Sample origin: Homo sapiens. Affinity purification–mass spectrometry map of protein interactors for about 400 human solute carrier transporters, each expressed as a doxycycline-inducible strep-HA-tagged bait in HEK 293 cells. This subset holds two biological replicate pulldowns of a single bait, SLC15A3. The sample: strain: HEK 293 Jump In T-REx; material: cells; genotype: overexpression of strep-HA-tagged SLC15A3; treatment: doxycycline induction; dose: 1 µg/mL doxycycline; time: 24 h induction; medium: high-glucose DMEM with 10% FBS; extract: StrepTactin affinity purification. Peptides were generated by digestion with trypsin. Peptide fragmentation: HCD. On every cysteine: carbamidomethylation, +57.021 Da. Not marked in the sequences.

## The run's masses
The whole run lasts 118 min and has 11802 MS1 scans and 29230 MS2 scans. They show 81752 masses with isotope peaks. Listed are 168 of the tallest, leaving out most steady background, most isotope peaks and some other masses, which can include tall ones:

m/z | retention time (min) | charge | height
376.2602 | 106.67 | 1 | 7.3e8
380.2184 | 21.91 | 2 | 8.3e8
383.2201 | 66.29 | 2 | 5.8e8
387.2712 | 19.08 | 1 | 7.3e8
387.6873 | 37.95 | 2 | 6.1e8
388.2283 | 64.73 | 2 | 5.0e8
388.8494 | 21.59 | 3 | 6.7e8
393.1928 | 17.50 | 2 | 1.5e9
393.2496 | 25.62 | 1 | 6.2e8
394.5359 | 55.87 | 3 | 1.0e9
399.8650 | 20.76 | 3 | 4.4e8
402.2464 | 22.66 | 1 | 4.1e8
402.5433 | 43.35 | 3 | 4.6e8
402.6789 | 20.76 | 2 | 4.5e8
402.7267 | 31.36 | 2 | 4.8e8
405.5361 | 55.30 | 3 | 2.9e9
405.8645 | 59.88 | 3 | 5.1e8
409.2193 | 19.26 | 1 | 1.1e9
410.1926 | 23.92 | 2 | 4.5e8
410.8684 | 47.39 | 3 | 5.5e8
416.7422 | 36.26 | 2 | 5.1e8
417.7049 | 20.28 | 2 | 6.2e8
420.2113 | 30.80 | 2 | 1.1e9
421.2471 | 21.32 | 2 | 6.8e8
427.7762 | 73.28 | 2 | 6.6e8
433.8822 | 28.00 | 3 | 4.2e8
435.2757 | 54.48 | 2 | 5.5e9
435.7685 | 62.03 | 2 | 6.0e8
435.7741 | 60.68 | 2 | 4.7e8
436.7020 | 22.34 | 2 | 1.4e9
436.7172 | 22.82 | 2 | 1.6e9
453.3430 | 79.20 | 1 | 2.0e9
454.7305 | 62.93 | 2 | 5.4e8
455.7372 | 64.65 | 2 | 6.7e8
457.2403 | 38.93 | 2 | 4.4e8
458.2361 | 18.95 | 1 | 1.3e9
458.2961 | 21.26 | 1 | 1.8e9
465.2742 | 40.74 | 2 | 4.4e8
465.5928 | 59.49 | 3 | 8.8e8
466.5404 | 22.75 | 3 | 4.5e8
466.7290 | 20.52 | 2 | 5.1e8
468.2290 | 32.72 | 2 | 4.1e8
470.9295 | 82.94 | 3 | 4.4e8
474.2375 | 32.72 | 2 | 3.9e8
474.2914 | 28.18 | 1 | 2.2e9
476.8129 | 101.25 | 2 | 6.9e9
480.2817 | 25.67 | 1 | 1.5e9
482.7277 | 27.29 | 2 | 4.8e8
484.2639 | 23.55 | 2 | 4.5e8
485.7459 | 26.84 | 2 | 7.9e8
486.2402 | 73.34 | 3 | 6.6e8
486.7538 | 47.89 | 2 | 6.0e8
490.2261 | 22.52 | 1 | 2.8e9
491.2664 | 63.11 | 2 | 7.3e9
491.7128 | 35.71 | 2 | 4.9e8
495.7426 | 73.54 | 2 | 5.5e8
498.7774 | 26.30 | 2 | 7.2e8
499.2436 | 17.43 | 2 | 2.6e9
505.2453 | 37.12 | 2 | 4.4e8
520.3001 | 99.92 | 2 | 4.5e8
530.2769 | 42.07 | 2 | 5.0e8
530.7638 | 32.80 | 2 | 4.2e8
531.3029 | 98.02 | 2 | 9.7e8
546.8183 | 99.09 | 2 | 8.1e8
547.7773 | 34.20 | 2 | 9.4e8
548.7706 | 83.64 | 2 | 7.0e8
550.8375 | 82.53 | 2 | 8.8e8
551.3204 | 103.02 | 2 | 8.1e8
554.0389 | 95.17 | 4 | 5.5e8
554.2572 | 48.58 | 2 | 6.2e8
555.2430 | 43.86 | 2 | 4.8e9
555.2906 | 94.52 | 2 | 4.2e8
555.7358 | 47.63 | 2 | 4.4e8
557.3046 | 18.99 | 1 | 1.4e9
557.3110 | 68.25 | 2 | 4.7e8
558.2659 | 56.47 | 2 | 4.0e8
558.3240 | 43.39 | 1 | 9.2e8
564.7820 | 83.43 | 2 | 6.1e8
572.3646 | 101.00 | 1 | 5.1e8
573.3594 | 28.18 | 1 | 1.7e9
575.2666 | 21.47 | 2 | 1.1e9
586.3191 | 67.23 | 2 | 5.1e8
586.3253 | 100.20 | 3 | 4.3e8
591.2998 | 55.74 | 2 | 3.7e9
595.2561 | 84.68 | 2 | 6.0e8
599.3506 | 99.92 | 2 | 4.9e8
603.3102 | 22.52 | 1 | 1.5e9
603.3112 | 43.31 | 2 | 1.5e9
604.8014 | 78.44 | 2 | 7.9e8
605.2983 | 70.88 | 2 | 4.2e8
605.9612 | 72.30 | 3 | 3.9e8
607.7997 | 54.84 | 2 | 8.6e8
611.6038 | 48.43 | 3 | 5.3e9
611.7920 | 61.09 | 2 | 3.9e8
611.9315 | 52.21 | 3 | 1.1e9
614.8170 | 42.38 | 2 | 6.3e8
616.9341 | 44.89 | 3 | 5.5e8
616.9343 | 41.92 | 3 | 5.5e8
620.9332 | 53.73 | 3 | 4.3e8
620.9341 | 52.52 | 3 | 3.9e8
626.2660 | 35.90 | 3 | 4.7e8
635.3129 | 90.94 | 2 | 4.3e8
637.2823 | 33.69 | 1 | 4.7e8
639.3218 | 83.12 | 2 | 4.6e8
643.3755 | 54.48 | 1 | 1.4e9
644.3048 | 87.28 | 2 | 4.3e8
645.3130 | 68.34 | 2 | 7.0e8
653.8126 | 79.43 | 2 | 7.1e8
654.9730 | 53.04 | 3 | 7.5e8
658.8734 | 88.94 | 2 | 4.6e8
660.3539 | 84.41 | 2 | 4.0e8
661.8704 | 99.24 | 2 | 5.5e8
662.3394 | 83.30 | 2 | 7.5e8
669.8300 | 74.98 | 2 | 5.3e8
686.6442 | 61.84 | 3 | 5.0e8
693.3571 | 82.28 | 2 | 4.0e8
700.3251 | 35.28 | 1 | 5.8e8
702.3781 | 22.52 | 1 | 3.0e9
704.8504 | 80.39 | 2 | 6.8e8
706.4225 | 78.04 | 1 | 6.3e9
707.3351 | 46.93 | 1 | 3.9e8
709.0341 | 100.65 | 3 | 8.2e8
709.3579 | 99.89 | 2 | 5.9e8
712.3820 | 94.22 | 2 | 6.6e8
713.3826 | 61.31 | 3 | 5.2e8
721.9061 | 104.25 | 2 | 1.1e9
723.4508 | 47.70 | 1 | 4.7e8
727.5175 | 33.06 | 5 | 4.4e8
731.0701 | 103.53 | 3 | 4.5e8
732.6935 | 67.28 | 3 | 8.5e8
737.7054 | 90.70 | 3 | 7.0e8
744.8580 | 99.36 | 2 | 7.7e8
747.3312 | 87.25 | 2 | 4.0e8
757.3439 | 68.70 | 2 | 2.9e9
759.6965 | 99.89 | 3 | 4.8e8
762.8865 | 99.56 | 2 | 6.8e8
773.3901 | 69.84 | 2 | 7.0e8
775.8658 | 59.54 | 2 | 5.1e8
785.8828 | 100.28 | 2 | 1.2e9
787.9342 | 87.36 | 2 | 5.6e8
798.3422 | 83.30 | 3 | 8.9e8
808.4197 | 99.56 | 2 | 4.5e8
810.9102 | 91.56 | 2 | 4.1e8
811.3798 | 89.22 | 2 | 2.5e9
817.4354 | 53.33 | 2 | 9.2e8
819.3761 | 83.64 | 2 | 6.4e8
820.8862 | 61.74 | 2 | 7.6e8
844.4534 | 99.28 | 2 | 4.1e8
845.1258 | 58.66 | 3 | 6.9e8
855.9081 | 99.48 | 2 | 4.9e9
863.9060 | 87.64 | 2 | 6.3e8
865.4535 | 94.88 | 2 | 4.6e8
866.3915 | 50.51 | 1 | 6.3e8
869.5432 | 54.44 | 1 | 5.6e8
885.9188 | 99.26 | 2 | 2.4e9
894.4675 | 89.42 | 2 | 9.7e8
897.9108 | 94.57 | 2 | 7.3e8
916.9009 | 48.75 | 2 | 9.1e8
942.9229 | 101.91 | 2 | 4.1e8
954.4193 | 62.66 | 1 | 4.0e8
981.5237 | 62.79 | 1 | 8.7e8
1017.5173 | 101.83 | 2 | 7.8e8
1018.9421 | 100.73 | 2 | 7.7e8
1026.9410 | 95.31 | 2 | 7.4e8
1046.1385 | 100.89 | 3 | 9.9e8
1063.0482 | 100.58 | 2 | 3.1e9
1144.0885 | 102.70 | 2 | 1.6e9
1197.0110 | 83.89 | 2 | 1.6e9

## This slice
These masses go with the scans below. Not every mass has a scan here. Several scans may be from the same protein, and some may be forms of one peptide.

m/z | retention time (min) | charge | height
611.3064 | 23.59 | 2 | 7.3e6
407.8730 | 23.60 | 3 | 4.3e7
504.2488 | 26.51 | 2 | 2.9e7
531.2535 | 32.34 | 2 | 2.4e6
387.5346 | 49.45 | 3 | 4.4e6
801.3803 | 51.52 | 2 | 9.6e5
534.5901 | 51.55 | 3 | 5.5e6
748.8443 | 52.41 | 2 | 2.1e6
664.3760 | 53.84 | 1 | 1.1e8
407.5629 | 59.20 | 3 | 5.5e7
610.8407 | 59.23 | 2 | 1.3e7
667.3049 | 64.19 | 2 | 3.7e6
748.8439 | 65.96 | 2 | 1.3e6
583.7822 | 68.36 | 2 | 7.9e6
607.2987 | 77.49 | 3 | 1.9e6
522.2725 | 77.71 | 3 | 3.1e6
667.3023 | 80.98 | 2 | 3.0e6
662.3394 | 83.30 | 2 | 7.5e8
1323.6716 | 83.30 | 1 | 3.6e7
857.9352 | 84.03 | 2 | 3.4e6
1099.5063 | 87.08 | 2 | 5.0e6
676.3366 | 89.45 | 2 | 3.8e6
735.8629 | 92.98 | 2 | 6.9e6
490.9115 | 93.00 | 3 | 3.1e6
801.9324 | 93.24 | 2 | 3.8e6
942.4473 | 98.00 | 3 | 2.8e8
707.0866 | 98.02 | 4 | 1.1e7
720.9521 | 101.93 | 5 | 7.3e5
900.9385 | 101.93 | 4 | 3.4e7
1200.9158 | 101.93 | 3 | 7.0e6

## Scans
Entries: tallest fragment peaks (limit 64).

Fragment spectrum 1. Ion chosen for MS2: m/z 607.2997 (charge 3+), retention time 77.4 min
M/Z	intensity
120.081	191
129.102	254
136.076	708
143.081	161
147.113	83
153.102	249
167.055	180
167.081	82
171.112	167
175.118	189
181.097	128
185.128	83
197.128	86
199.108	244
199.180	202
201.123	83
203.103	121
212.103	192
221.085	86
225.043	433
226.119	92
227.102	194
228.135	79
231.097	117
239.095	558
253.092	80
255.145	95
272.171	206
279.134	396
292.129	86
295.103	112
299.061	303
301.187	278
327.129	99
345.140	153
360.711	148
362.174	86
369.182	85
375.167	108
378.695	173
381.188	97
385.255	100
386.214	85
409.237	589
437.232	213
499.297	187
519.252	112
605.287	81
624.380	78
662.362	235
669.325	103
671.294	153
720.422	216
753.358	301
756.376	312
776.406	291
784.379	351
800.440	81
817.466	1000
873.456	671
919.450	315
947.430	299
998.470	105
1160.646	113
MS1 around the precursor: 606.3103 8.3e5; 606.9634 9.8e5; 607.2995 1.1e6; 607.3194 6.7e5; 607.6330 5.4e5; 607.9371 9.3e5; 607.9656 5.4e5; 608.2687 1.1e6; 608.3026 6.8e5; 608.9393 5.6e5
Peak annotations:
175.12: y(1)+ +R
272.17: y(2)+ +P
386.21: y(3)+ +N
499.30: y(4)+ +L
662.36: y(5)+ +Y
776.41: y(6)+ +N
873.46: y(7)+ +P
437.23: y(7)++
671.29: b(6)+
784.38: b(7)+ +L
947.43: b(8)+ +Y
255.15: y(2)-NH3+
756.38: a(7)+
919.45: a(8)+
375.17: internal YPN
136.08: Y immonium
Hits:
- MDRPNGLYPNYLNPR (prob. 0.99)
Likely co-fragmented peptide: AASDIAMTELPPTHPIR, charge 3, m/z 607.32; its peaks: b(2)+ 143.08, b(4)+ 345.14, y(3)+ 385.26, y(7)+ 817.47, y(10)+ 1160.65

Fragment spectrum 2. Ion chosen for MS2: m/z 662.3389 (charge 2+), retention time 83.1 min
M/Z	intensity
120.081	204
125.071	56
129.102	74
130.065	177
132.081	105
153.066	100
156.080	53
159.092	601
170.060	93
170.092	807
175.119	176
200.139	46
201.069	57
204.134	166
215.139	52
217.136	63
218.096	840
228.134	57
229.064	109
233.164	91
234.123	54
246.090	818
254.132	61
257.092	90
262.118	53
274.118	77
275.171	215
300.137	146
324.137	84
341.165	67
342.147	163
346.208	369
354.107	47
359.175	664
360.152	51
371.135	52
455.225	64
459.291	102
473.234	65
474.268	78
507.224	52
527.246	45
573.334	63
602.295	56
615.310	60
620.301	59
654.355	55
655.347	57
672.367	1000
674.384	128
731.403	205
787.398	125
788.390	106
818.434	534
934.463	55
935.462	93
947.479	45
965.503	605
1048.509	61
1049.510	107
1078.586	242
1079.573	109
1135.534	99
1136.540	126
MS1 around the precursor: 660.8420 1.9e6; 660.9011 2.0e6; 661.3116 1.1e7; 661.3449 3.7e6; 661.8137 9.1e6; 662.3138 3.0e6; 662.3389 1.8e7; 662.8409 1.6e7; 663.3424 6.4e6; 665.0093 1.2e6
Peak annotations:
204.13: y(2)+ +GK
275.17: y(3)+ +A
346.21: y(4)+ +A
459.29: y(5)+ +I
573.33: y(6)+ +N
674.38: y(7)+ +T
731.40: y(8)+ +G
818.43: y(9)+ +S
965.50: y(10)+ +F
1078.59: y(11)+ +L
246.09: b(2)+ +NM
359.18: b(3)+ +L
1049.51: b(10)+
129.10: y(1)-H2O+
229.06: b(2)-NH3+
341.17: b(3)-H2O+
342.15: b(3)-NH3+
218.10: a(2)+
200.14: internal NI-CO
228.13: internal NI
360.15: internal SGTN
120.08: F immonium
Hits:
- NMLFSGTNIAAGK (prob. 0.99)
Likely co-fragmented peptide: WSNFDPTGLER, charge 2, m/z 661.31; its peaks: y(1)+ 175.12, b(2)+ 274.12, y(4)+ 474.27, y(6)+ 672.37, y(7)+ 787.40, y(8)+ 934.46, y(9)+ 1048.51, y(10)+ 1135.53

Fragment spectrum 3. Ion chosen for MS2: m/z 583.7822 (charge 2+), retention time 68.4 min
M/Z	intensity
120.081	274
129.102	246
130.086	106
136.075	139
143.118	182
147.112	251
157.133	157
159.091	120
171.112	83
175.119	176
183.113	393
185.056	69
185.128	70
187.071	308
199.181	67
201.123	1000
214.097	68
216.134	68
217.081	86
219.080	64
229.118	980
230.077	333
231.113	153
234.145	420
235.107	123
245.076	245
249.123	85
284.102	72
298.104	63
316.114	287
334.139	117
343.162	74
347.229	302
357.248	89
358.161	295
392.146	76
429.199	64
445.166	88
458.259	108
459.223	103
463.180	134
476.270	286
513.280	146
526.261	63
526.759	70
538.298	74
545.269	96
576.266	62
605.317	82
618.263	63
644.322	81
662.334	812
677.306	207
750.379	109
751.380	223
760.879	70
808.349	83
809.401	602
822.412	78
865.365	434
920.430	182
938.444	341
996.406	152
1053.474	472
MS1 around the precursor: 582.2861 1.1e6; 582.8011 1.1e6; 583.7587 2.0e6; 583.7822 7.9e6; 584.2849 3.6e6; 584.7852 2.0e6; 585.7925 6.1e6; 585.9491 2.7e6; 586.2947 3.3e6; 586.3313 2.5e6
Peak annotations:
147.11: y(1)+ +K
234.15: y(2)+ +S
347.23: y(3)+ +L
476.27: y(4)+ +Q(deam)
605.32: y(5)+ +E
662.33: y(6)+ +G
809.40: y(7)+ +F
938.44: y(8)+ +E
1053.47: y(9)+ +D
229.12: b(2)+ +LD
358.16: b(3)+ +E
129.10: y(1)-H2O+
130.09: y(1)-NH3+
216.13: y(2)-H2O+
458.26: y(4)-H2O+
644.32: y(6)-H2O+
920.43: y(8)-H2O+
201.12: a(2)+
187.07: internal GE
217.08: internal DE-CO
245.08: internal DE
298.10: internal GEQ(deam)-H2O
316.11: internal GEQ(deam)
334.14: internal EFG
392.15: internal DEF
429.20: internal GEQ(deam)L
463.18: internal EFGE
120.08: F immonium
Hits:
- LDEFGEQ(deam)LSK (prob. 0.99)

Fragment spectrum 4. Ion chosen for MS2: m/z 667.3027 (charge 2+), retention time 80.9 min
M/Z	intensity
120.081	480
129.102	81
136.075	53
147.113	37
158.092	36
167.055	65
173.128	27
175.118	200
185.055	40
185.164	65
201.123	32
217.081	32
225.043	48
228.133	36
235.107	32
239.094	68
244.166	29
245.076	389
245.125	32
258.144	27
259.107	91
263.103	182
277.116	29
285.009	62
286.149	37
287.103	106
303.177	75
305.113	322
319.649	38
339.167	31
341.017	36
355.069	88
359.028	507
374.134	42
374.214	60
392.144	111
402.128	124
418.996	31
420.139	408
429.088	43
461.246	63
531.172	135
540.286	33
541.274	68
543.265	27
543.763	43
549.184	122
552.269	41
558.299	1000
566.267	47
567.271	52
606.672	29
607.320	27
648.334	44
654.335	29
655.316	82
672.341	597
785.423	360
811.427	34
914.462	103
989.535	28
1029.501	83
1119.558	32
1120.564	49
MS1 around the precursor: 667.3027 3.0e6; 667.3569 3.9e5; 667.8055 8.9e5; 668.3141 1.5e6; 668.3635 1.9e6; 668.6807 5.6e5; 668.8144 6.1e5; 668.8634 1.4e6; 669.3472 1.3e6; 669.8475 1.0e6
Peak annotations:
175.12: y(1)+ +R
303.18: y(2)+ +Q
374.21: y(3)+ +A
461.25: y(4)+ +S
558.30: y(5)+ +P
672.34: y(6)+ +N
785.42: y(7)+ +L
914.46: y(8)+ +E
1029.50: y(9)+ +D
305.11: b(2)+ +(fo)-EF
420.14: b(3)+ +D
549.18: b(4)+ +E
158.09: y(1)-NH3+
286.15: y(2)-NH3+
540.29: y(5)-H2O+
541.27: y(5)-NH3+
654.34: y(6)-H2O+
655.32: y(6)-NH3+
287.10: b(2)-H2O+
402.13: b(3)-H2O+
531.17: b(4)-H2O+
277.12: a(2)+
392.14: a(3)+
217.08: internal DE-CO
228.13: internal LN
235.11: internal FD-CO
245.08: internal DE
263.10: internal FD
120.08: F immonium
Hits:
- (fo)-EFDELNPSAQR (prob. 0.80)

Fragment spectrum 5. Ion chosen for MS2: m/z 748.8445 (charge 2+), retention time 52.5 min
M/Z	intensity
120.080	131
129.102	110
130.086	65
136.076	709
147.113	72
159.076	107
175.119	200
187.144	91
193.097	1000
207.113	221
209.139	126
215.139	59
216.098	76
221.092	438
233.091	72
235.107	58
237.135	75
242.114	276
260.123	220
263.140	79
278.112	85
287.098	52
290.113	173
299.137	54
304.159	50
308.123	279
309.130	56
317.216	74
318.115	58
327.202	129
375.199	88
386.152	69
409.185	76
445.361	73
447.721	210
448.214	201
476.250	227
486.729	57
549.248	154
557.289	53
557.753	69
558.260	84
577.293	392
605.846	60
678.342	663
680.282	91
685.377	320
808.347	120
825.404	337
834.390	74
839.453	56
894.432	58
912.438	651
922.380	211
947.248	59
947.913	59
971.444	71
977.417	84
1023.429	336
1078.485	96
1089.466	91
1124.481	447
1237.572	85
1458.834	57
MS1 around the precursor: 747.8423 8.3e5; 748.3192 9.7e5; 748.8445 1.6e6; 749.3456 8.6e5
Peak annotations:
175.12: y(1)+ +R
549.25: y(4)+ +S(fo)VC
680.28: y(5)+ +M
808.35: y(6)+ +Q
922.38: y(7)+ +N
1023.43: y(8)+ +T
1124.48: y(9)+ +T
1237.57: y(10)+ +L
159.08: b(2)+ +TG
260.12: b(3)+ +T
242.11: b(3)-H2O+
557.29: b(6)-H2O+
Hits:
- TGTLTTNQMS(fo)VCR (prob. 0.85)

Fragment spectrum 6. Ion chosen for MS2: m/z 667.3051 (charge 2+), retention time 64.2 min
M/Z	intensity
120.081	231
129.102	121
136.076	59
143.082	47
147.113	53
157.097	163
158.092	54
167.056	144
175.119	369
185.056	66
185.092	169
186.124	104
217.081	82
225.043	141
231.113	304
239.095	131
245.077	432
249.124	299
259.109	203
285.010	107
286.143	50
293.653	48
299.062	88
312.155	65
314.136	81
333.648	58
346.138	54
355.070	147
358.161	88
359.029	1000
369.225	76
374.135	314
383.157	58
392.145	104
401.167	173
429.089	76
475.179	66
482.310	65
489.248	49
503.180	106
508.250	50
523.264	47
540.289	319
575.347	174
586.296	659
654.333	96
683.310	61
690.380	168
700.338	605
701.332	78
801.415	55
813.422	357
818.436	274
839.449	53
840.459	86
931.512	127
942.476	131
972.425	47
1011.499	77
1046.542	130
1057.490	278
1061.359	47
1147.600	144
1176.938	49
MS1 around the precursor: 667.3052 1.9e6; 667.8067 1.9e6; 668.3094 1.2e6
Peak annotations:
175.12: y(1)+ +R
489.25: y(4)+ +S(fo)AQ
586.30: y(5)+ +P
293.65: y(5)++
700.34: y(6)+ +N
813.42: y(7)+ +L
942.48: y(8)+ +E
1057.49: y(9)+ +D
392.15: b(3)+ +EFD
158.09: y(1)-NH3+
683.31: y(6)-NH3+
259.11: b(2)-H2O+
374.14: b(3)-H2O+
503.18: b(4)-H2O+
249.12: a(2)+
358.16: internal DEL
120.08: F immonium
Hits:
- EFDELNPS(fo)AQR (prob. 0.85)

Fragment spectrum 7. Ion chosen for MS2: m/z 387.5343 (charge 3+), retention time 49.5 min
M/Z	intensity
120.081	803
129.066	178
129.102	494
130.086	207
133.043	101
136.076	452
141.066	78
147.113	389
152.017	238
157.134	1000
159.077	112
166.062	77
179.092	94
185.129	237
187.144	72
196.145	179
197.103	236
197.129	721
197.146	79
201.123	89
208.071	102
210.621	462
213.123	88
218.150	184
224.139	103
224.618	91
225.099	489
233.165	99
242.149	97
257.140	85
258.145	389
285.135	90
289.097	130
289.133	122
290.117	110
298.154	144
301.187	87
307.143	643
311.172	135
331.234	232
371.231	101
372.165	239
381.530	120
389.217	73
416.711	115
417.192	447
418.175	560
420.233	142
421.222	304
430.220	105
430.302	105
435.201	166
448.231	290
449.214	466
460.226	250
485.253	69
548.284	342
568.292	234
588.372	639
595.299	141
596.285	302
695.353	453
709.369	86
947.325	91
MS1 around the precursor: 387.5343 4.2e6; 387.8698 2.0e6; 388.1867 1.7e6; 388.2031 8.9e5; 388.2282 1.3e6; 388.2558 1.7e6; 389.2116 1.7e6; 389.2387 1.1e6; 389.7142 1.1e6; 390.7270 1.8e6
Peak annotations:
147.11: y(1)+ +K
307.14: y(2)+ +C
435.20: y(3)+ +Q
548.28: y(4)+ +L
695.35: y(5)+ +F
416.71: y(6)++ +H
460.23: y(7)++ +S
242.15: b(2)+ +QL
129.10: y(1)-H2O+
130.09: y(1)-NH3+
289.13: y(2)-H2O+
290.12: y(2)-NH3+
417.19: y(3)-H2O+
418.18: y(3)-NH3+
224.14: b(2)-H2O+
311.17: b(3)-H2O+
448.23: b(4)-H2O+
449.21: b(4)-NH3+
224.62: b(4)-H2O++
595.30: b(5)-H2O+
596.29: b(5)-NH3+
298.15: b(5)-H2O++
709.37: b(6)-NH3+
301.19: a(3)+
381.53: p-H2O+++
372.17: internal SHF
389.22: internal FLQ
485.25: internal LSHF
120.08: F immonium
133.04: C(cam) immonium
Hits:
- QLSHFLQCK (prob. 0.99)

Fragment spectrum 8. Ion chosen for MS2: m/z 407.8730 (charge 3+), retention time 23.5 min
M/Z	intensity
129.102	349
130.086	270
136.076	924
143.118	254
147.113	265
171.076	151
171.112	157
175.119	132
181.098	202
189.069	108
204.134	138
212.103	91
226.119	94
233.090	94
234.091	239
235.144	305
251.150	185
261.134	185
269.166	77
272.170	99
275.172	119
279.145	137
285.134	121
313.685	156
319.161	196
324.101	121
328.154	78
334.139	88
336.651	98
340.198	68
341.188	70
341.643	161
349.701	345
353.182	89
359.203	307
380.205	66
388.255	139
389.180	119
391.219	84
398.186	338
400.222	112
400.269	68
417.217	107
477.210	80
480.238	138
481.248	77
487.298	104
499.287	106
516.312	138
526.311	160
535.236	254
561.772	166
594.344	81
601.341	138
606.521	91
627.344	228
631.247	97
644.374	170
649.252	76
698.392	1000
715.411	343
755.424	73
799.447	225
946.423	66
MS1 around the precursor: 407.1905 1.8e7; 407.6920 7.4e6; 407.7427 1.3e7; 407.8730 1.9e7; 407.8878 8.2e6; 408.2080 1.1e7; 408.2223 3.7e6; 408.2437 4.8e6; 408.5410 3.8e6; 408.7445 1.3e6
Peak annotations:
175.12: y(1)+ +R
359.20: y(3)+ +PS
487.30: y(4)+ +K
601.34: y(5)+ +N
698.39: y(6)+ +P
349.70: y(6)++
799.45: y(7)+ +T
400.22: y(7)++
480.24: y(8)++ +C
561.77: y(9)++ +Y
341.19: y(3)-H2O+
391.22: y(7)-H2O++
235.14: a(2)+
340.20: internal PNK
136.08: Y immonium
Hits:
- VYCTPNKPSR (prob. 0.99)

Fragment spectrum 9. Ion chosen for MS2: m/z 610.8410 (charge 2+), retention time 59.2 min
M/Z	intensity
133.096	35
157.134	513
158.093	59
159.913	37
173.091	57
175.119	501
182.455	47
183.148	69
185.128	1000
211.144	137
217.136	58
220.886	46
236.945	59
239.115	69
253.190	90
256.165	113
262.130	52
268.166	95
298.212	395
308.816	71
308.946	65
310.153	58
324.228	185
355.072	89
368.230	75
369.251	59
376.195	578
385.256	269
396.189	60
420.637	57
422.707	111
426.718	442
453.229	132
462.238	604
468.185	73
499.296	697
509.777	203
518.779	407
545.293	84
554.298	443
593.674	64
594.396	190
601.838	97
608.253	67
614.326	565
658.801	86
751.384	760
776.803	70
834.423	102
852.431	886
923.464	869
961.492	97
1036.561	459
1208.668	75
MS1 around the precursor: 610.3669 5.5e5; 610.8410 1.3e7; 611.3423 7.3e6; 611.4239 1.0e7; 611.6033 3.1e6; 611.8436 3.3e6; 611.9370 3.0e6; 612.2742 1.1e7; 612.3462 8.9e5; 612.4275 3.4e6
Peak annotations:
175.12: y(1)+ +R
385.26: y(3)+ +PL
499.30: y(4)+ +N
614.33: y(5)+ +D
751.38: y(6)+ +H
376.20: y(6)++
852.43: y(7)+ +T
426.72: y(7)++
923.46: y(8)+ +A
462.24: y(8)++
1036.56: y(9)+ +L
518.78: y(9)++
554.30: y(10)++ +A
185.13: b(2)+ +LA
298.21: b(3)+ +L
369.25: b(4)+ +A
158.09: y(1)-NH3+
368.23: y(3)-NH3+
834.42: y(7)-H2O+
453.23: y(8)-H2O++
509.78: y(9)-H2O++
545.29: y(10)-H2O++
157.13: a(2)+
601.84: p-H2O++
173.09: internal AT
183.15: internal PL-CO
211.14: internal PL
239.12: internal TH
256.17: internal ALA
310.15: internal ATH
468.19: internal THDN
Hits:
- LALATHDNPLR (prob. 0.99)

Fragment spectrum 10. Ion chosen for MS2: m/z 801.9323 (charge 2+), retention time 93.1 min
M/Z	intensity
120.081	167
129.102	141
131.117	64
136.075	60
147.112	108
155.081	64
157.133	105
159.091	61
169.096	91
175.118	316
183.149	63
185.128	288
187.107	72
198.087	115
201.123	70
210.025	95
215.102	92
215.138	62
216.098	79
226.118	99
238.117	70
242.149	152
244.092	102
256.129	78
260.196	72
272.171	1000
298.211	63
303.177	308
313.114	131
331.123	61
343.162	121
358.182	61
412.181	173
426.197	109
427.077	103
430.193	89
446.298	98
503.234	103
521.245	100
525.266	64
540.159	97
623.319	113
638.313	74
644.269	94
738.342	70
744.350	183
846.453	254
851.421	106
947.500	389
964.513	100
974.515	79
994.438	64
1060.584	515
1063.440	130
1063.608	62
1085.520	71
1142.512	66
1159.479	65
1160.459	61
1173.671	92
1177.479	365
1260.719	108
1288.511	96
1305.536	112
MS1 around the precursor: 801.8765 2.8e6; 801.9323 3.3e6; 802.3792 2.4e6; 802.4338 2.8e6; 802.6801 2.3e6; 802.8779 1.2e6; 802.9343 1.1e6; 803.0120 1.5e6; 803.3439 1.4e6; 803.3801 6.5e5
Peak annotations:
147.11: y(1)+ +K
260.20: y(2)+ +I
446.30: y(4)+ +SV
846.45: y(8)+
947.50: y(9)+ +T
1060.58: y(10)+ +L
1173.67: y(11)+ +I
215.10: b(2)+ +VD
343.16: b(3)+ +Q
430.19: b(4)+ +S
129.10: y(1)-H2O+
412.18: b(4)-H2O+
525.27: b(5)-H2O+
187.11: a(2)+
313.11: internal DQS-H2O
331.12: internal DQS
Hits:
- VDQSILTGES(fo)VSVIK (prob. 0.80)

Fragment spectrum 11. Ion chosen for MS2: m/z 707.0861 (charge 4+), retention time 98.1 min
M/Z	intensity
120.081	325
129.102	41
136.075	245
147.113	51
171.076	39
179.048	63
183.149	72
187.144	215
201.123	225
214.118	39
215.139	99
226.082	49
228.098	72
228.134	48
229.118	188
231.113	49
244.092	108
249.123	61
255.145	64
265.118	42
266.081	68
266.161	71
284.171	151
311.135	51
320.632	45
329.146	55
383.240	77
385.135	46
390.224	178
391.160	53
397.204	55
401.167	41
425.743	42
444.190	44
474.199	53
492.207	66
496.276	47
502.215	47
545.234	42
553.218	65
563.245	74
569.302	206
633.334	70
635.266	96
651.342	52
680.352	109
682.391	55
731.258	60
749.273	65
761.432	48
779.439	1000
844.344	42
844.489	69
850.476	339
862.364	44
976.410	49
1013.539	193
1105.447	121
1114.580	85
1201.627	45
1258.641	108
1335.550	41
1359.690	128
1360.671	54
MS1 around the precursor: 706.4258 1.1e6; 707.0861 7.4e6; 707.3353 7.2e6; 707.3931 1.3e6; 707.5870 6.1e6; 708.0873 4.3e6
Peak annotations:
147.11: y(1)+ +K
284.17: y(2)+ +H
383.24: y(3)+ +V
569.30: y(5)+ +GE
682.39: y(6)+ +I
228.13: y(6)+++
779.44: y(7)+ +P
390.22: y(7)++
850.48: y(8)+ +A
425.74: y(8)++
1013.54: y(9)+ +Y
1114.58: y(10)+ +T
1201.63: y(11)+ +S
1258.64: y(12)+ +G
1359.69: y(13)+ +T
680.35: y(13)++
229.12: b(2)+ +VE
401.17: b(4)+ +GD
502.22: b(5)+ +T
749.27: b(7)+ +CS
862.36: b(8)+ +L
976.41: b(9)+ +N
1105.45: b(10)+ +E
129.10: y(1)-H2O+
266.16: y(2)-H2O+
761.43: y(7)-H2O+
731.26: b(7)-H2O+
844.34: b(8)-H2O+
1335.55: b(12)-H2O+
201.12: a(2)+
187.14: internal TI-CO
215.14: internal TI
226.08: internal NE-H2O
231.11: internal FT-H2O
244.09: internal NE
249.12: internal FT
265.12: internal TY
391.16: internal NEF
492.21: internal NEFT
496.28: internal PIGEV
633.33: internal PIGEVH
120.08: F immonium
136.08: Y immonium
Hits:
- VEGDTCSLNEFTITGSTYAPIGEVHK (prob. 0.99)

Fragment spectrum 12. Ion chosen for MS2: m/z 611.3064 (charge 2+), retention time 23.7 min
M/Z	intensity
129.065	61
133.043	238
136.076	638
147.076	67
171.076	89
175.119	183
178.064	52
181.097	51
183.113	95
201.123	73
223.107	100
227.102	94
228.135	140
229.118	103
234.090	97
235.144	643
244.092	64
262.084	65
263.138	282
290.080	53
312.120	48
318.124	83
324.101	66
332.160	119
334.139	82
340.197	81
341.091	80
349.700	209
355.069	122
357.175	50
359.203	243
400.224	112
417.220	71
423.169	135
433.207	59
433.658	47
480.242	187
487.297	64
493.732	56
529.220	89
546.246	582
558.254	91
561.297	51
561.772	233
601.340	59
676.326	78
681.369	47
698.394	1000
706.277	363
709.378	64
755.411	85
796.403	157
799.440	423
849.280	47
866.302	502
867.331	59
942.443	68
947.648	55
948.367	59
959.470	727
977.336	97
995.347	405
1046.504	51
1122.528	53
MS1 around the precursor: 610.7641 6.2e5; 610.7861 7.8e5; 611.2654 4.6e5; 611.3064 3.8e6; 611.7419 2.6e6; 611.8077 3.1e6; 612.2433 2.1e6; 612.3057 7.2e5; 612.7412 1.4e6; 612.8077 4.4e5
The same neutral mass as scan 8, in a different charge state and at about the same time. Shared peaks include that scan's y(4)+, y(5)+, y(6)+, y(6)++, y(7)+, y(7)++, y(8)++ and y(9)++.
Peak annotations:
175.12: y(1)+ +R
359.20: y(3)+ +PS
487.30: y(4)+ +K
601.34: y(5)+ +N
698.39: y(6)+ +P
349.70: y(6)++
799.44: y(7)+ +T
400.22: y(7)++
959.47: y(8)+ +C
480.24: y(8)++
1122.53: y(9)+ +Y
561.77: y(9)++
263.14: b(2)+ +VY
423.17: b(3)+ +C
681.37: y(6)-NH3+
942.44: b(8)-H2O+
235.14: a(2)+
234.09: internal CT-CO
262.08: internal CT
324.10: internal YC
340.20: internal PNK
133.04: C(cam) immonium
136.08: Y immonium
Hits:
- VYCTPNKPSR (prob. 0.99)

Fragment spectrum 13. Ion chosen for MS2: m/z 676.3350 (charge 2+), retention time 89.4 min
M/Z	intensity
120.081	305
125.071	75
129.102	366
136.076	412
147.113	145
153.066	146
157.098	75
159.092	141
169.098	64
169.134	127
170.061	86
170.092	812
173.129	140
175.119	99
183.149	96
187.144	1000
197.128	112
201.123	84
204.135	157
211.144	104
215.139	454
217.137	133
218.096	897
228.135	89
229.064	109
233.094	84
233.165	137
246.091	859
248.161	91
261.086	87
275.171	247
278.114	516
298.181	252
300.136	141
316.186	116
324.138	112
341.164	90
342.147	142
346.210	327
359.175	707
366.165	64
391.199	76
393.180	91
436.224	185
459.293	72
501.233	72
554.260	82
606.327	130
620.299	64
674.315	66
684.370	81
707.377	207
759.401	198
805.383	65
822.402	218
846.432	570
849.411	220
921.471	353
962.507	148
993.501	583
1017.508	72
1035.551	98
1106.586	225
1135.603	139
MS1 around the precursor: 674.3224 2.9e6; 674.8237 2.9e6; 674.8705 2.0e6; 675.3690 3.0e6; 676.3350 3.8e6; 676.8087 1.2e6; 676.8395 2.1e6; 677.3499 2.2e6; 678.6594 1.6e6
Against scan 2, the neutral mass is about 27.99 Da heavier. Shared peaks include that scan's b(2)+, b(3)+, y(2)+, y(3)+, y(4)+ and y(5)+. Shifted by that mass: scan 2's y(8)+ to 759.40, y(9)+ to 846.43, y(10)+ to 993.50, y(11)+ to 1106.59.
Peak annotations:
147.11: y(1)+ +K
204.14: y(2)+ +G
275.17: y(3)+ +A
346.21: y(4)+ +A
459.29: y(5)+ +I
759.40: y(8)+ +GT(fo)N
846.43: y(9)+ +S
993.50: y(10)+ +F
1106.59: y(11)+ +L
246.09: b(2)+ +NM
359.18: b(3)+ +L
129.10: y(1)-H2O+
684.37: y(7)-H2O+
229.06: b(2)-NH3+
341.16: b(3)-H2O+
342.15: b(3)-NH3+
218.10: a(2)+
228.14: internal NI
120.08: F immonium
Hits:
- NMLFSGT(fo)NIAAGK (prob. 0.85)

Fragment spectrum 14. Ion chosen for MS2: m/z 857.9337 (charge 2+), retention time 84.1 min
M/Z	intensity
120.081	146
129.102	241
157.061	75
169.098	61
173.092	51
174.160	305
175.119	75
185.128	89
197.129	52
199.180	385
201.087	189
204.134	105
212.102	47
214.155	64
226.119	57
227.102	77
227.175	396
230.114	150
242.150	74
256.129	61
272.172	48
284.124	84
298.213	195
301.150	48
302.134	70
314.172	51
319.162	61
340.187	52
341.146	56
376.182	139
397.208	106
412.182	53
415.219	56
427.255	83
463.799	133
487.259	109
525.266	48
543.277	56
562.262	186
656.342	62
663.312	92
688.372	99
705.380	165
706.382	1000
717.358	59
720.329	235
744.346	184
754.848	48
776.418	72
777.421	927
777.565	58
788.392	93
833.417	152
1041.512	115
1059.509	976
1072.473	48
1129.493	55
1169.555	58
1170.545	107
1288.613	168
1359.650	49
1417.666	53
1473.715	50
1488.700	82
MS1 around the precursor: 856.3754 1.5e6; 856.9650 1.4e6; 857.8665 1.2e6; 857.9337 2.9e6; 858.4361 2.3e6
Peak annotations:
204.13: y(2)+ +GK
319.16: y(3)+ +D
376.18: y(4)+ +G
562.26: y(5)+ +W
663.31: y(6)+ +T
720.33: y(7)+ +G
833.42: y(8)+ +L
1059.51: y(10)+ +PE
1288.61: y(12)+ +TQ
1417.67: y(13)+ +E
1488.70: y(14)+ +A
227.18: b(2)+ +IL
298.21: b(3)+ +A
427.26: b(4)+ +E
129.10: y(1)-H2O+
301.15: y(3)-H2O+
302.13: y(3)-NH3+
1169.56: y(11)-H2O+
1170.55: y(11)-NH3+
199.18: a(2)+
314.17: internal LAE
340.19: internal PEL
397.21: internal PELG
415.22: internal LAET
Hits:
- ILAETQPELGTWGDGK (prob. 0.99)

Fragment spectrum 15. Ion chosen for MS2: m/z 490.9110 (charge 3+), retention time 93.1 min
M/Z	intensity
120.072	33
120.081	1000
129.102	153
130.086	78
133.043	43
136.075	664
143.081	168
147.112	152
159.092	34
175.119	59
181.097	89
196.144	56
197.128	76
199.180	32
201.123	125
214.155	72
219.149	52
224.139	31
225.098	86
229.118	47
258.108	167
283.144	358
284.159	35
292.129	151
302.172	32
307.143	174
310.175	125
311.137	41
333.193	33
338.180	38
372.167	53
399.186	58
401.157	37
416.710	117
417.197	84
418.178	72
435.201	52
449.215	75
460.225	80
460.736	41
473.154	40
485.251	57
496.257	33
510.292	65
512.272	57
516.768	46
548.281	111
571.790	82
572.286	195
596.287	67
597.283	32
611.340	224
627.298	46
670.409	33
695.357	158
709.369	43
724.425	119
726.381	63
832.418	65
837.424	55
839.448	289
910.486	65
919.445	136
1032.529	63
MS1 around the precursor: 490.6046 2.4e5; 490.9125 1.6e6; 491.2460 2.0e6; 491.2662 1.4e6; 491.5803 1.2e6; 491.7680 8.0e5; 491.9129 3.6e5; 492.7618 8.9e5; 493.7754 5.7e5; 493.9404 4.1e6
Relative to scan 7, this peptide measures about 310.13 Da heavier. The peaks in common include that scan's y(1)+, y(2)+, y(3)+, y(4)+, y(5)+, y(6)++ and y(7)++.
Peak annotations:
147.11: y(1)+ +K
307.14: y(2)+ +C
435.20: y(3)+ +Q
548.28: y(4)+ +L
695.36: y(5)+ +F
832.42: y(6)+ +H
416.71: y(6)++
919.45: y(7)+ +S
460.23: y(7)++
1032.53: y(8)+ +L
516.77: y(8)++
311.14: b(2)+ +FY
129.10: y(1)-H2O+
130.09: y(1)-NH3+
418.18: y(3)-NH3+
571.79: y(9)-H2O++
572.29: y(9)-NH3++
283.14: a(2)+
201.12: internal LS
225.10: internal SH
292.13: internal YQ
338.18: internal LSH
372.17: internal SHF
485.25: internal LSHF
120.08: F immonium
133.04: C(cam) immonium
136.08: Y immonium
Hits:
- FYQLSHFLQCK (prob. 0.99)

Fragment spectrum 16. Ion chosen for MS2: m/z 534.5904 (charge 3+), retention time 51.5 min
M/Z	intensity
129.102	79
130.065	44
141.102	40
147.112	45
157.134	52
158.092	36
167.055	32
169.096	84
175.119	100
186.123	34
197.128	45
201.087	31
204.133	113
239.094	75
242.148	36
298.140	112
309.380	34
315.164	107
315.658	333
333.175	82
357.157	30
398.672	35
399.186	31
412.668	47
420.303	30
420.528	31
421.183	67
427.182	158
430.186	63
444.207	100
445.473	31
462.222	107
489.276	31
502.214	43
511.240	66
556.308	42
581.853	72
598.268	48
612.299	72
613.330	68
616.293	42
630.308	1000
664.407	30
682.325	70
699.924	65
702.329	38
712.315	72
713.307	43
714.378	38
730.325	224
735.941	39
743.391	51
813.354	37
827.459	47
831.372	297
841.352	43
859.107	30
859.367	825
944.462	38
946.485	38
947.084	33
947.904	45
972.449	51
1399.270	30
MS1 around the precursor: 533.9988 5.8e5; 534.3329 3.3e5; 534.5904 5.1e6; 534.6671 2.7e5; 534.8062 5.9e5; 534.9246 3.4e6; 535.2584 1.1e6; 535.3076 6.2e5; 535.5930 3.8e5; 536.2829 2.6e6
Peak annotations:
147.11: y(1)+ +K
204.13: y(2)+ +G
333.18: y(3)+ +E
462.22: y(4)+ +E
630.31: y(6)+ +PA
315.66: y(6)++
743.39: y(7)+ +L
730.33: b(6)+
859.37: b(7)+ +E
430.19: b(7)++
972.45: b(8)+ +L
129.10: y(1)-H2O+
186.12: y(2)-H2O+
315.16: y(3)-H2O+
444.21: y(4)-H2O+
612.30: y(6)-H2O+
511.24: b(4)-H2O+
598.27: b(5)-H2O+
712.32: b(6)-H2O+
841.35: b(7)-H2O+
421.18: b(7)-H2O++
702.33: a(6)+
831.37: a(7)+
944.46: a(8)+
141.10: internal PA-CO
169.10: internal PA
201.09: internal AE
298.14: internal PAE
427.18: internal PAEE
Hits:
- ERWGSNELPAEEGK (prob. 0.99)
Likely co-fragmented peptide: GAILTGPPGTGK, charge 2, m/z 534.81; its peaks: b(3)+ 242.15, y(6)+ 556.31, y(7)+ 613.33, y(8)+ 714.38, y(9)+ 827.46

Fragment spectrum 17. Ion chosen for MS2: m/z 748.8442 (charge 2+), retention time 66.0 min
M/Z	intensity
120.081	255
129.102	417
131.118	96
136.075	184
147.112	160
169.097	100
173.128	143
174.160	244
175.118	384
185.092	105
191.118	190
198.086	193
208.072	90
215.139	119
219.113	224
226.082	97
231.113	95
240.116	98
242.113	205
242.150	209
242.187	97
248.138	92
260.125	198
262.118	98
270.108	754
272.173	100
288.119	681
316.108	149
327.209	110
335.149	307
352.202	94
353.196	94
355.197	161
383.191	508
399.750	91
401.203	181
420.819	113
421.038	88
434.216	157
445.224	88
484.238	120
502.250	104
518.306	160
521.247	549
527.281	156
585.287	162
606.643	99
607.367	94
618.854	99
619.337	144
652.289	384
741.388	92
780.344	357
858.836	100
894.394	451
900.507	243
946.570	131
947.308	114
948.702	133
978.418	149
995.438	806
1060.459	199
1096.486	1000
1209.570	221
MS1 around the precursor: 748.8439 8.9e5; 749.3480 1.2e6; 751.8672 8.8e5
Peak annotations:
175.12: y(1)+ +R
335.15: y(2)+ +C
434.22: y(3)+ +V
521.25: y(4)+ +S
652.29: y(5)+ +M
780.34: y(6)+ +Q
894.39: y(7)+ +N
995.44: y(8)+ +T
1096.49: y(9)+ +T
1209.57: y(10)+ +L
288.12: b(3)+ +(fo)-TGT
401.20: b(4)+ +L
502.25: b(5)+ +T
978.42: y(8)-NH3+
270.11: b(3)-H2O+
383.19: b(4)-H2O+
484.24: b(5)-H2O+
585.29: b(6)-H2O+
260.13: a(3)+
215.14: internal TL
Hits:
- (fo)-TGTLTTNQMSVCR (prob. 0.55)
- TGT(fo)LTTNQMSVCR (prob. 0.15)
- T(fo)GTLTTNQMSVCR (prob. 0.15)
These differ only in where the modification sits.

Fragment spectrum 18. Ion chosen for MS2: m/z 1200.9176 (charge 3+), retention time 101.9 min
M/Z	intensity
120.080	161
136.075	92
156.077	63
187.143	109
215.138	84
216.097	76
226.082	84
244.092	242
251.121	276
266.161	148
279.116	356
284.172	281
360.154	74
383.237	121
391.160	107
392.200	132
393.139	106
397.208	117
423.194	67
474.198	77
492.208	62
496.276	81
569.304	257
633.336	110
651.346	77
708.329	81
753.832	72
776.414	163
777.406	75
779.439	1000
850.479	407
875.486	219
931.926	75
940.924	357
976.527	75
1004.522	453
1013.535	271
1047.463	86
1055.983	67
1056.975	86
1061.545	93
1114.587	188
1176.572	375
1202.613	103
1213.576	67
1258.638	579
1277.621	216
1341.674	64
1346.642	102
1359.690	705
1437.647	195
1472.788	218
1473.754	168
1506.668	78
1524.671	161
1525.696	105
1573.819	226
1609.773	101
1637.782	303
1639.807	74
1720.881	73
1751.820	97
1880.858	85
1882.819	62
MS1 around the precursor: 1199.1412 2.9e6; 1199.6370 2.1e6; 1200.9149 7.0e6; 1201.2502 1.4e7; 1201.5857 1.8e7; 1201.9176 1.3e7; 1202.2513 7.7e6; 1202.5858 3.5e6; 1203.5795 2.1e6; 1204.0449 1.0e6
Relative to scan 11, the neutral mass is about 775.42 Da heavier. Shared peaks include that scan's y(3)+, y(5)+, y(7)+, y(8)+, y(9)+, y(10)+, y(12)+ and y(13)+. Moved by the same mass: that scan's b(2)+ to 1004.52 (b(8)+ here), b(4)+ to 1176.57 (b(10)+ here), b(5)+ to 1277.62 (b(11)+ here), b(7)+ to 1524.67 (b(13)+ here), b(8)+ to 1637.78 (b(14)+ here).
Peak annotations:
284.17: y(2)+ +HK
383.24: y(3)+ +V
569.30: y(5)+ +GE
779.44: y(7)+ +PI
850.48: y(8)+ +A
1013.54: y(9)+ +Y
1114.59: y(10)+ +T
1258.64: y(12)+ +GS
1359.69: y(13)+ +T
1472.79: y(14)+ +I
1573.82: y(15)+ +T
1720.88: y(16)+ +F
279.12: b(2)+ +MF
392.20: b(3)+ +I
776.41: b(6)+ +LDR
875.49: b(7)+ +V
1004.52: b(8)+ +E
1061.55: b(9)+ +G
1176.57: b(10)+ +D
1277.62: b(11)+ +T
1437.65: b(12)+ +C
1524.67: b(13)+ +S
1637.78: b(14)+ +L
1751.82: b(15)+ +N
1880.86: b(16)+ +E
940.92: b(16)++
1609.77: b(29)++
266.16: y(2)-H2O+
1341.67: y(13)-H2O+
1506.67: b(13)-H2O+
753.83: b(13)-H2O++
931.93: b(16)-H2O++
1055.98: b(18)-H2O++
251.12: a(2)+
976.53: a(8)+
187.14: internal TI-CO
215.14: internal TI
216.10: internal NE-CO
226.08: internal NE-H2O
244.09: internal NE
391.16: internal NEF
397.21: internal PIGE
492.21: internal NEFT
496.28: internal PIGEV
633.34: internal PIGEVH
120.08: F immonium
136.08: Y immonium
Hits:
- MFILDRVEGDTCSLNEFTITGSTYAPIGEVHK (prob. 0.99)

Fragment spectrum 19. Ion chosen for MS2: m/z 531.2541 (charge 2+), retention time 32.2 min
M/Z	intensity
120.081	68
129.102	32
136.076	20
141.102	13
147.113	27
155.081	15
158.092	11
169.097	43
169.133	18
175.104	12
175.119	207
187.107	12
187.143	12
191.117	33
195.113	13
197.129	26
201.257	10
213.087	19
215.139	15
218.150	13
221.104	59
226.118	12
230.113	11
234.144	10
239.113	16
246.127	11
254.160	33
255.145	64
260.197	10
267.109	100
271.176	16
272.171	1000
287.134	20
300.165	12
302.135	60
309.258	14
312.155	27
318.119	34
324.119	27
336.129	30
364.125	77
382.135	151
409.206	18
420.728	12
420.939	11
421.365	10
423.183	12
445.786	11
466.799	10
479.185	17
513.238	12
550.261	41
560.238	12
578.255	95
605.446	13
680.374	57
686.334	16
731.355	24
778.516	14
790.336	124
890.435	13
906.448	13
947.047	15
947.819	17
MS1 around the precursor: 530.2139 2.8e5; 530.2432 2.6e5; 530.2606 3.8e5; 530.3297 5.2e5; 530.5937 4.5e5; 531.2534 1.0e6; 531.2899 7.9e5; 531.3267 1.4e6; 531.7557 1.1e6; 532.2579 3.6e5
Peak annotations:
175.12: y(1)+ +R
272.17: y(2)+ +P
680.37: y(6)+
267.11: b(2)+ +HT(fo)
382.14: b(3)+ +D
479.19: b(4)+ +P
578.26: b(5)+ +V
790.34: b(7)+ +PD
158.09: y(1)-NH3+
254.16: y(2)-H2O+
255.15: y(2)-NH3+
364.13: b(3)-H2O+
239.11: a(2)+
550.26: a(5)+
169.13: internal PV-CO
197.13: internal PV
213.09: internal DP
312.16: internal DPV
409.21: internal DPVP
Hits:
- HT(fo)DPVPDPR (prob. 0.70)
- (fo)-HTDPVPDPR (prob. 0.10)
These differ only in where the modification sits.

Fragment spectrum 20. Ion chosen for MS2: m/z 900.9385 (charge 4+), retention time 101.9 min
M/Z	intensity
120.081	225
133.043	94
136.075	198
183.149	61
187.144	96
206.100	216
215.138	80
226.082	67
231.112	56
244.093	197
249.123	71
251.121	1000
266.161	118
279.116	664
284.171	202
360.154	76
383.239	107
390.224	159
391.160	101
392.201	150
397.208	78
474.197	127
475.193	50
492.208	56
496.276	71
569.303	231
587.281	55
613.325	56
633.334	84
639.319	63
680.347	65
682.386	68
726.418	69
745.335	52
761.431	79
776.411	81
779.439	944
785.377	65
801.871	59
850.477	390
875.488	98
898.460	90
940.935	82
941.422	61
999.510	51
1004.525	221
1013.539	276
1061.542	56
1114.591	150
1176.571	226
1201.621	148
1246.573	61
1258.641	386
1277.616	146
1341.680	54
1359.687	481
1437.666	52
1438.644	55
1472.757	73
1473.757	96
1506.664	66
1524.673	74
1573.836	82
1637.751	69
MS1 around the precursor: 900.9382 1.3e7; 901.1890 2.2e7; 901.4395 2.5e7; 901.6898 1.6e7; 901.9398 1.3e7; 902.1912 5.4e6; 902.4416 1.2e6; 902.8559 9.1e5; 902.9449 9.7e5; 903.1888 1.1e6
The same neutral mass as scan 18, at another charge and at about the same time. Recurring here: that scan's y(7)+, y(8)+, y(9)+, y(10)+, y(12)+, y(13)+, y(14)+ and y(15)+.
Peak annotations:
284.17: y(2)+ +HK
383.24: y(3)+ +V
569.30: y(5)+ +GE
682.39: y(6)+ +I
779.44: y(7)+ +P
390.22: y(7)++
850.48: y(8)+ +A
1013.54: y(9)+ +Y
1114.59: y(10)+ +T
1201.62: y(11)+ +S
1258.64: y(12)+ +G
1359.69: y(13)+ +T
680.35: y(13)++
1472.76: y(14)+ +I
1573.84: y(15)+ +T
279.12: b(2)+ +MF
392.20: b(3)+ +I
776.41: b(6)+ +LDR
875.49: b(7)+ +V
1004.53: b(8)+ +E
1061.54: b(9)+ +G
1176.57: b(10)+ +D
1277.62: b(11)+ +T
639.32: b(11)++
1524.67: b(13)+ +CS
1637.75: b(14)+ +L
940.94: b(16)++ +NE
266.16: y(2)-H2O+
761.43: y(7)-H2O+
1341.68: y(13)-H2O+
1506.66: b(13)-H2O+
251.12: a(2)+
187.14: internal TI-CO
215.14: internal TI
226.08: internal NE-H2O
231.11: internal FT-H2O
244.09: internal NE
249.12: internal FT
391.16: internal NEF
397.21: internal PIGE
475.19: internal CSLN
492.21: internal NEFT
496.28: internal PIGEV
633.33: internal PIGEVH
120.08: F immonium
133.04: C(cam) immonium
136.08: Y immonium
1473.76: y(14)+ M+1
Hits:
- MFILDRVEGDTCSLNEFTITGSTYAPIGEVHK (prob. 0.99)

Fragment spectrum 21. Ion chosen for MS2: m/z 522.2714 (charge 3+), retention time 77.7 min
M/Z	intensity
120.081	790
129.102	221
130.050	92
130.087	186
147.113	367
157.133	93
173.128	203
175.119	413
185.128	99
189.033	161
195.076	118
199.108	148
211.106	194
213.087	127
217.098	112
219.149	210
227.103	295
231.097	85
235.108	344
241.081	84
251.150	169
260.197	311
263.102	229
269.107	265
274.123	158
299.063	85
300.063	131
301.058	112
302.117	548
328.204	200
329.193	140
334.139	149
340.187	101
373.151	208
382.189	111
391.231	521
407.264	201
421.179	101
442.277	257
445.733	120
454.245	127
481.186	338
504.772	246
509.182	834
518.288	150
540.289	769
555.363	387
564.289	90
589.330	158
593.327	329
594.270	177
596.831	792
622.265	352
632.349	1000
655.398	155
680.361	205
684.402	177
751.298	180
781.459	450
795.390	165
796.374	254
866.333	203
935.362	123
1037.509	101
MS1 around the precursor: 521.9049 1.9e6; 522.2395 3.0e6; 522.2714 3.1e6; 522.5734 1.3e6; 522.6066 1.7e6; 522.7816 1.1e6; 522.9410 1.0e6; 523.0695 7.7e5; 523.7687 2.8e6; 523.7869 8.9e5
Peak annotations:
175.12: y(1)+ +R
655.40: y(5)+
328.20: y(5)++
454.25: y(7)++ +HD
504.77: y(8)++ +T
540.29: y(9)++ +A
596.83: y(10)++ +L
632.35: y(11)++ +A
189.03: b(1)+ +(fo)-C
302.12: b(2)+ +L
373.15: b(3)+ +A
795.39: b(7)+
445.73: y(7)-NH3++
274.12: a(2)+
Hits:
- (fo)-CLALATHDNPLRR (prob. 0.90)

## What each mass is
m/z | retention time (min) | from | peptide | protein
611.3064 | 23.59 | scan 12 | VYCTPNKPSR | ATP2A2
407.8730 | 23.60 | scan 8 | VYCTPNKPSR | ATP2A2
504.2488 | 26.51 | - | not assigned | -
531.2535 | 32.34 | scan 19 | HT(fo)DPVPDPR (uncertain) | ATP2A2, if the peptide is right
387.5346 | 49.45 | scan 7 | QLSHFLQCK | ATP2A2
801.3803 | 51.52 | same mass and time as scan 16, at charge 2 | ERWGSNELPAEEGK | ATP2A2
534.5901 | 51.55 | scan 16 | ERWGSNELPAEEGK | ATP2A2
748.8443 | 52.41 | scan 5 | TGTLTTNQMS(fo)VCR | ATP2A2 (or a close relative)
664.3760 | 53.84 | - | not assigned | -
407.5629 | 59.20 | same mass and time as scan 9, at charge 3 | LALATHDNPLR | ATP2A2
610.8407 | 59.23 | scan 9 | LALATHDNPLR | ATP2A2
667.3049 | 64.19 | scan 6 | EFDELNPS(fo)AQR | ATP2A2
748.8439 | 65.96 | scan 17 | (fo)-TGTLTTNQMSVCR (site uncertain) | ATP2A2 (or a close relative)
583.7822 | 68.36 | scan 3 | LDEFGEQ(deam)LSK | ATP2A2 (or a close relative)
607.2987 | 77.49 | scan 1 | MDRPNGLYPNYLNPR | MAN1A2
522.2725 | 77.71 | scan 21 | (fo)-CLALATHDNPLRR | ATP2A2
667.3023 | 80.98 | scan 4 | (fo)-EFDELNPSAQR (uncertain) | ATP2A2, if the peptide is right
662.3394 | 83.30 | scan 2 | NMLFSGTNIAAGK | ATP2A2 (or a close relative)
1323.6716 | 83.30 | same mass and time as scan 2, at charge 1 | NMLFSGTNIAAGK | ATP2A2 (or a close relative)
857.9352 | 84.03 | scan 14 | ILAETQPELGTWGDGK | STX18
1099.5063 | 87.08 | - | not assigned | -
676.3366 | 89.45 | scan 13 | NMLFSGT(fo)NIAAGK | ATP2A2 (or a close relative)
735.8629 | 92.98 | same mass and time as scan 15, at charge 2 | FYQLSHFLQCK | ATP2A2
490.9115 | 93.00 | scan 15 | FYQLSHFLQCK | ATP2A2
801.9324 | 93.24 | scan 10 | VDQSILTGES(fo)VSVIK (uncertain) | ATP2A2 (or a close relative), if the peptide is right
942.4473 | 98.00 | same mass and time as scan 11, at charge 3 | VEGDTCSLNEFTITGSTYAPIGEVHK | ATP2A2
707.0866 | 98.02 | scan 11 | VEGDTCSLNEFTITGSTYAPIGEVHK | ATP2A2
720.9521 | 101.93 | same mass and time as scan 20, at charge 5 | MFILDRVEGDTCSLNEFTITGSTYAPIGEVHK | ATP2A2
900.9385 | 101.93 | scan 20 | MFILDRVEGDTCSLNEFTITGSTYAPIGEVHK | ATP2A2
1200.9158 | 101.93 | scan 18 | MFILDRVEGDTCSLNEFTITGSTYAPIGEVHK | ATP2A2

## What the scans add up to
- Scans 2, 3, 5, 6, 7, 8, 9, 11, 12, 13, 15, 16, 17, 18, 20 and 21: 12 peptides of Sarcoplasmic/endoplasmic reticulum calcium ATPase 2 (ATP2A2, P16615). These scans cover residues 34-47, 206-218, 253-262, 353-397, 496-505, 560-572, 656-666 and 866-876 of its 1042 residues. 3 of the peptides could also come from a close relative. Scans 4, 10 and 19 may belong here too.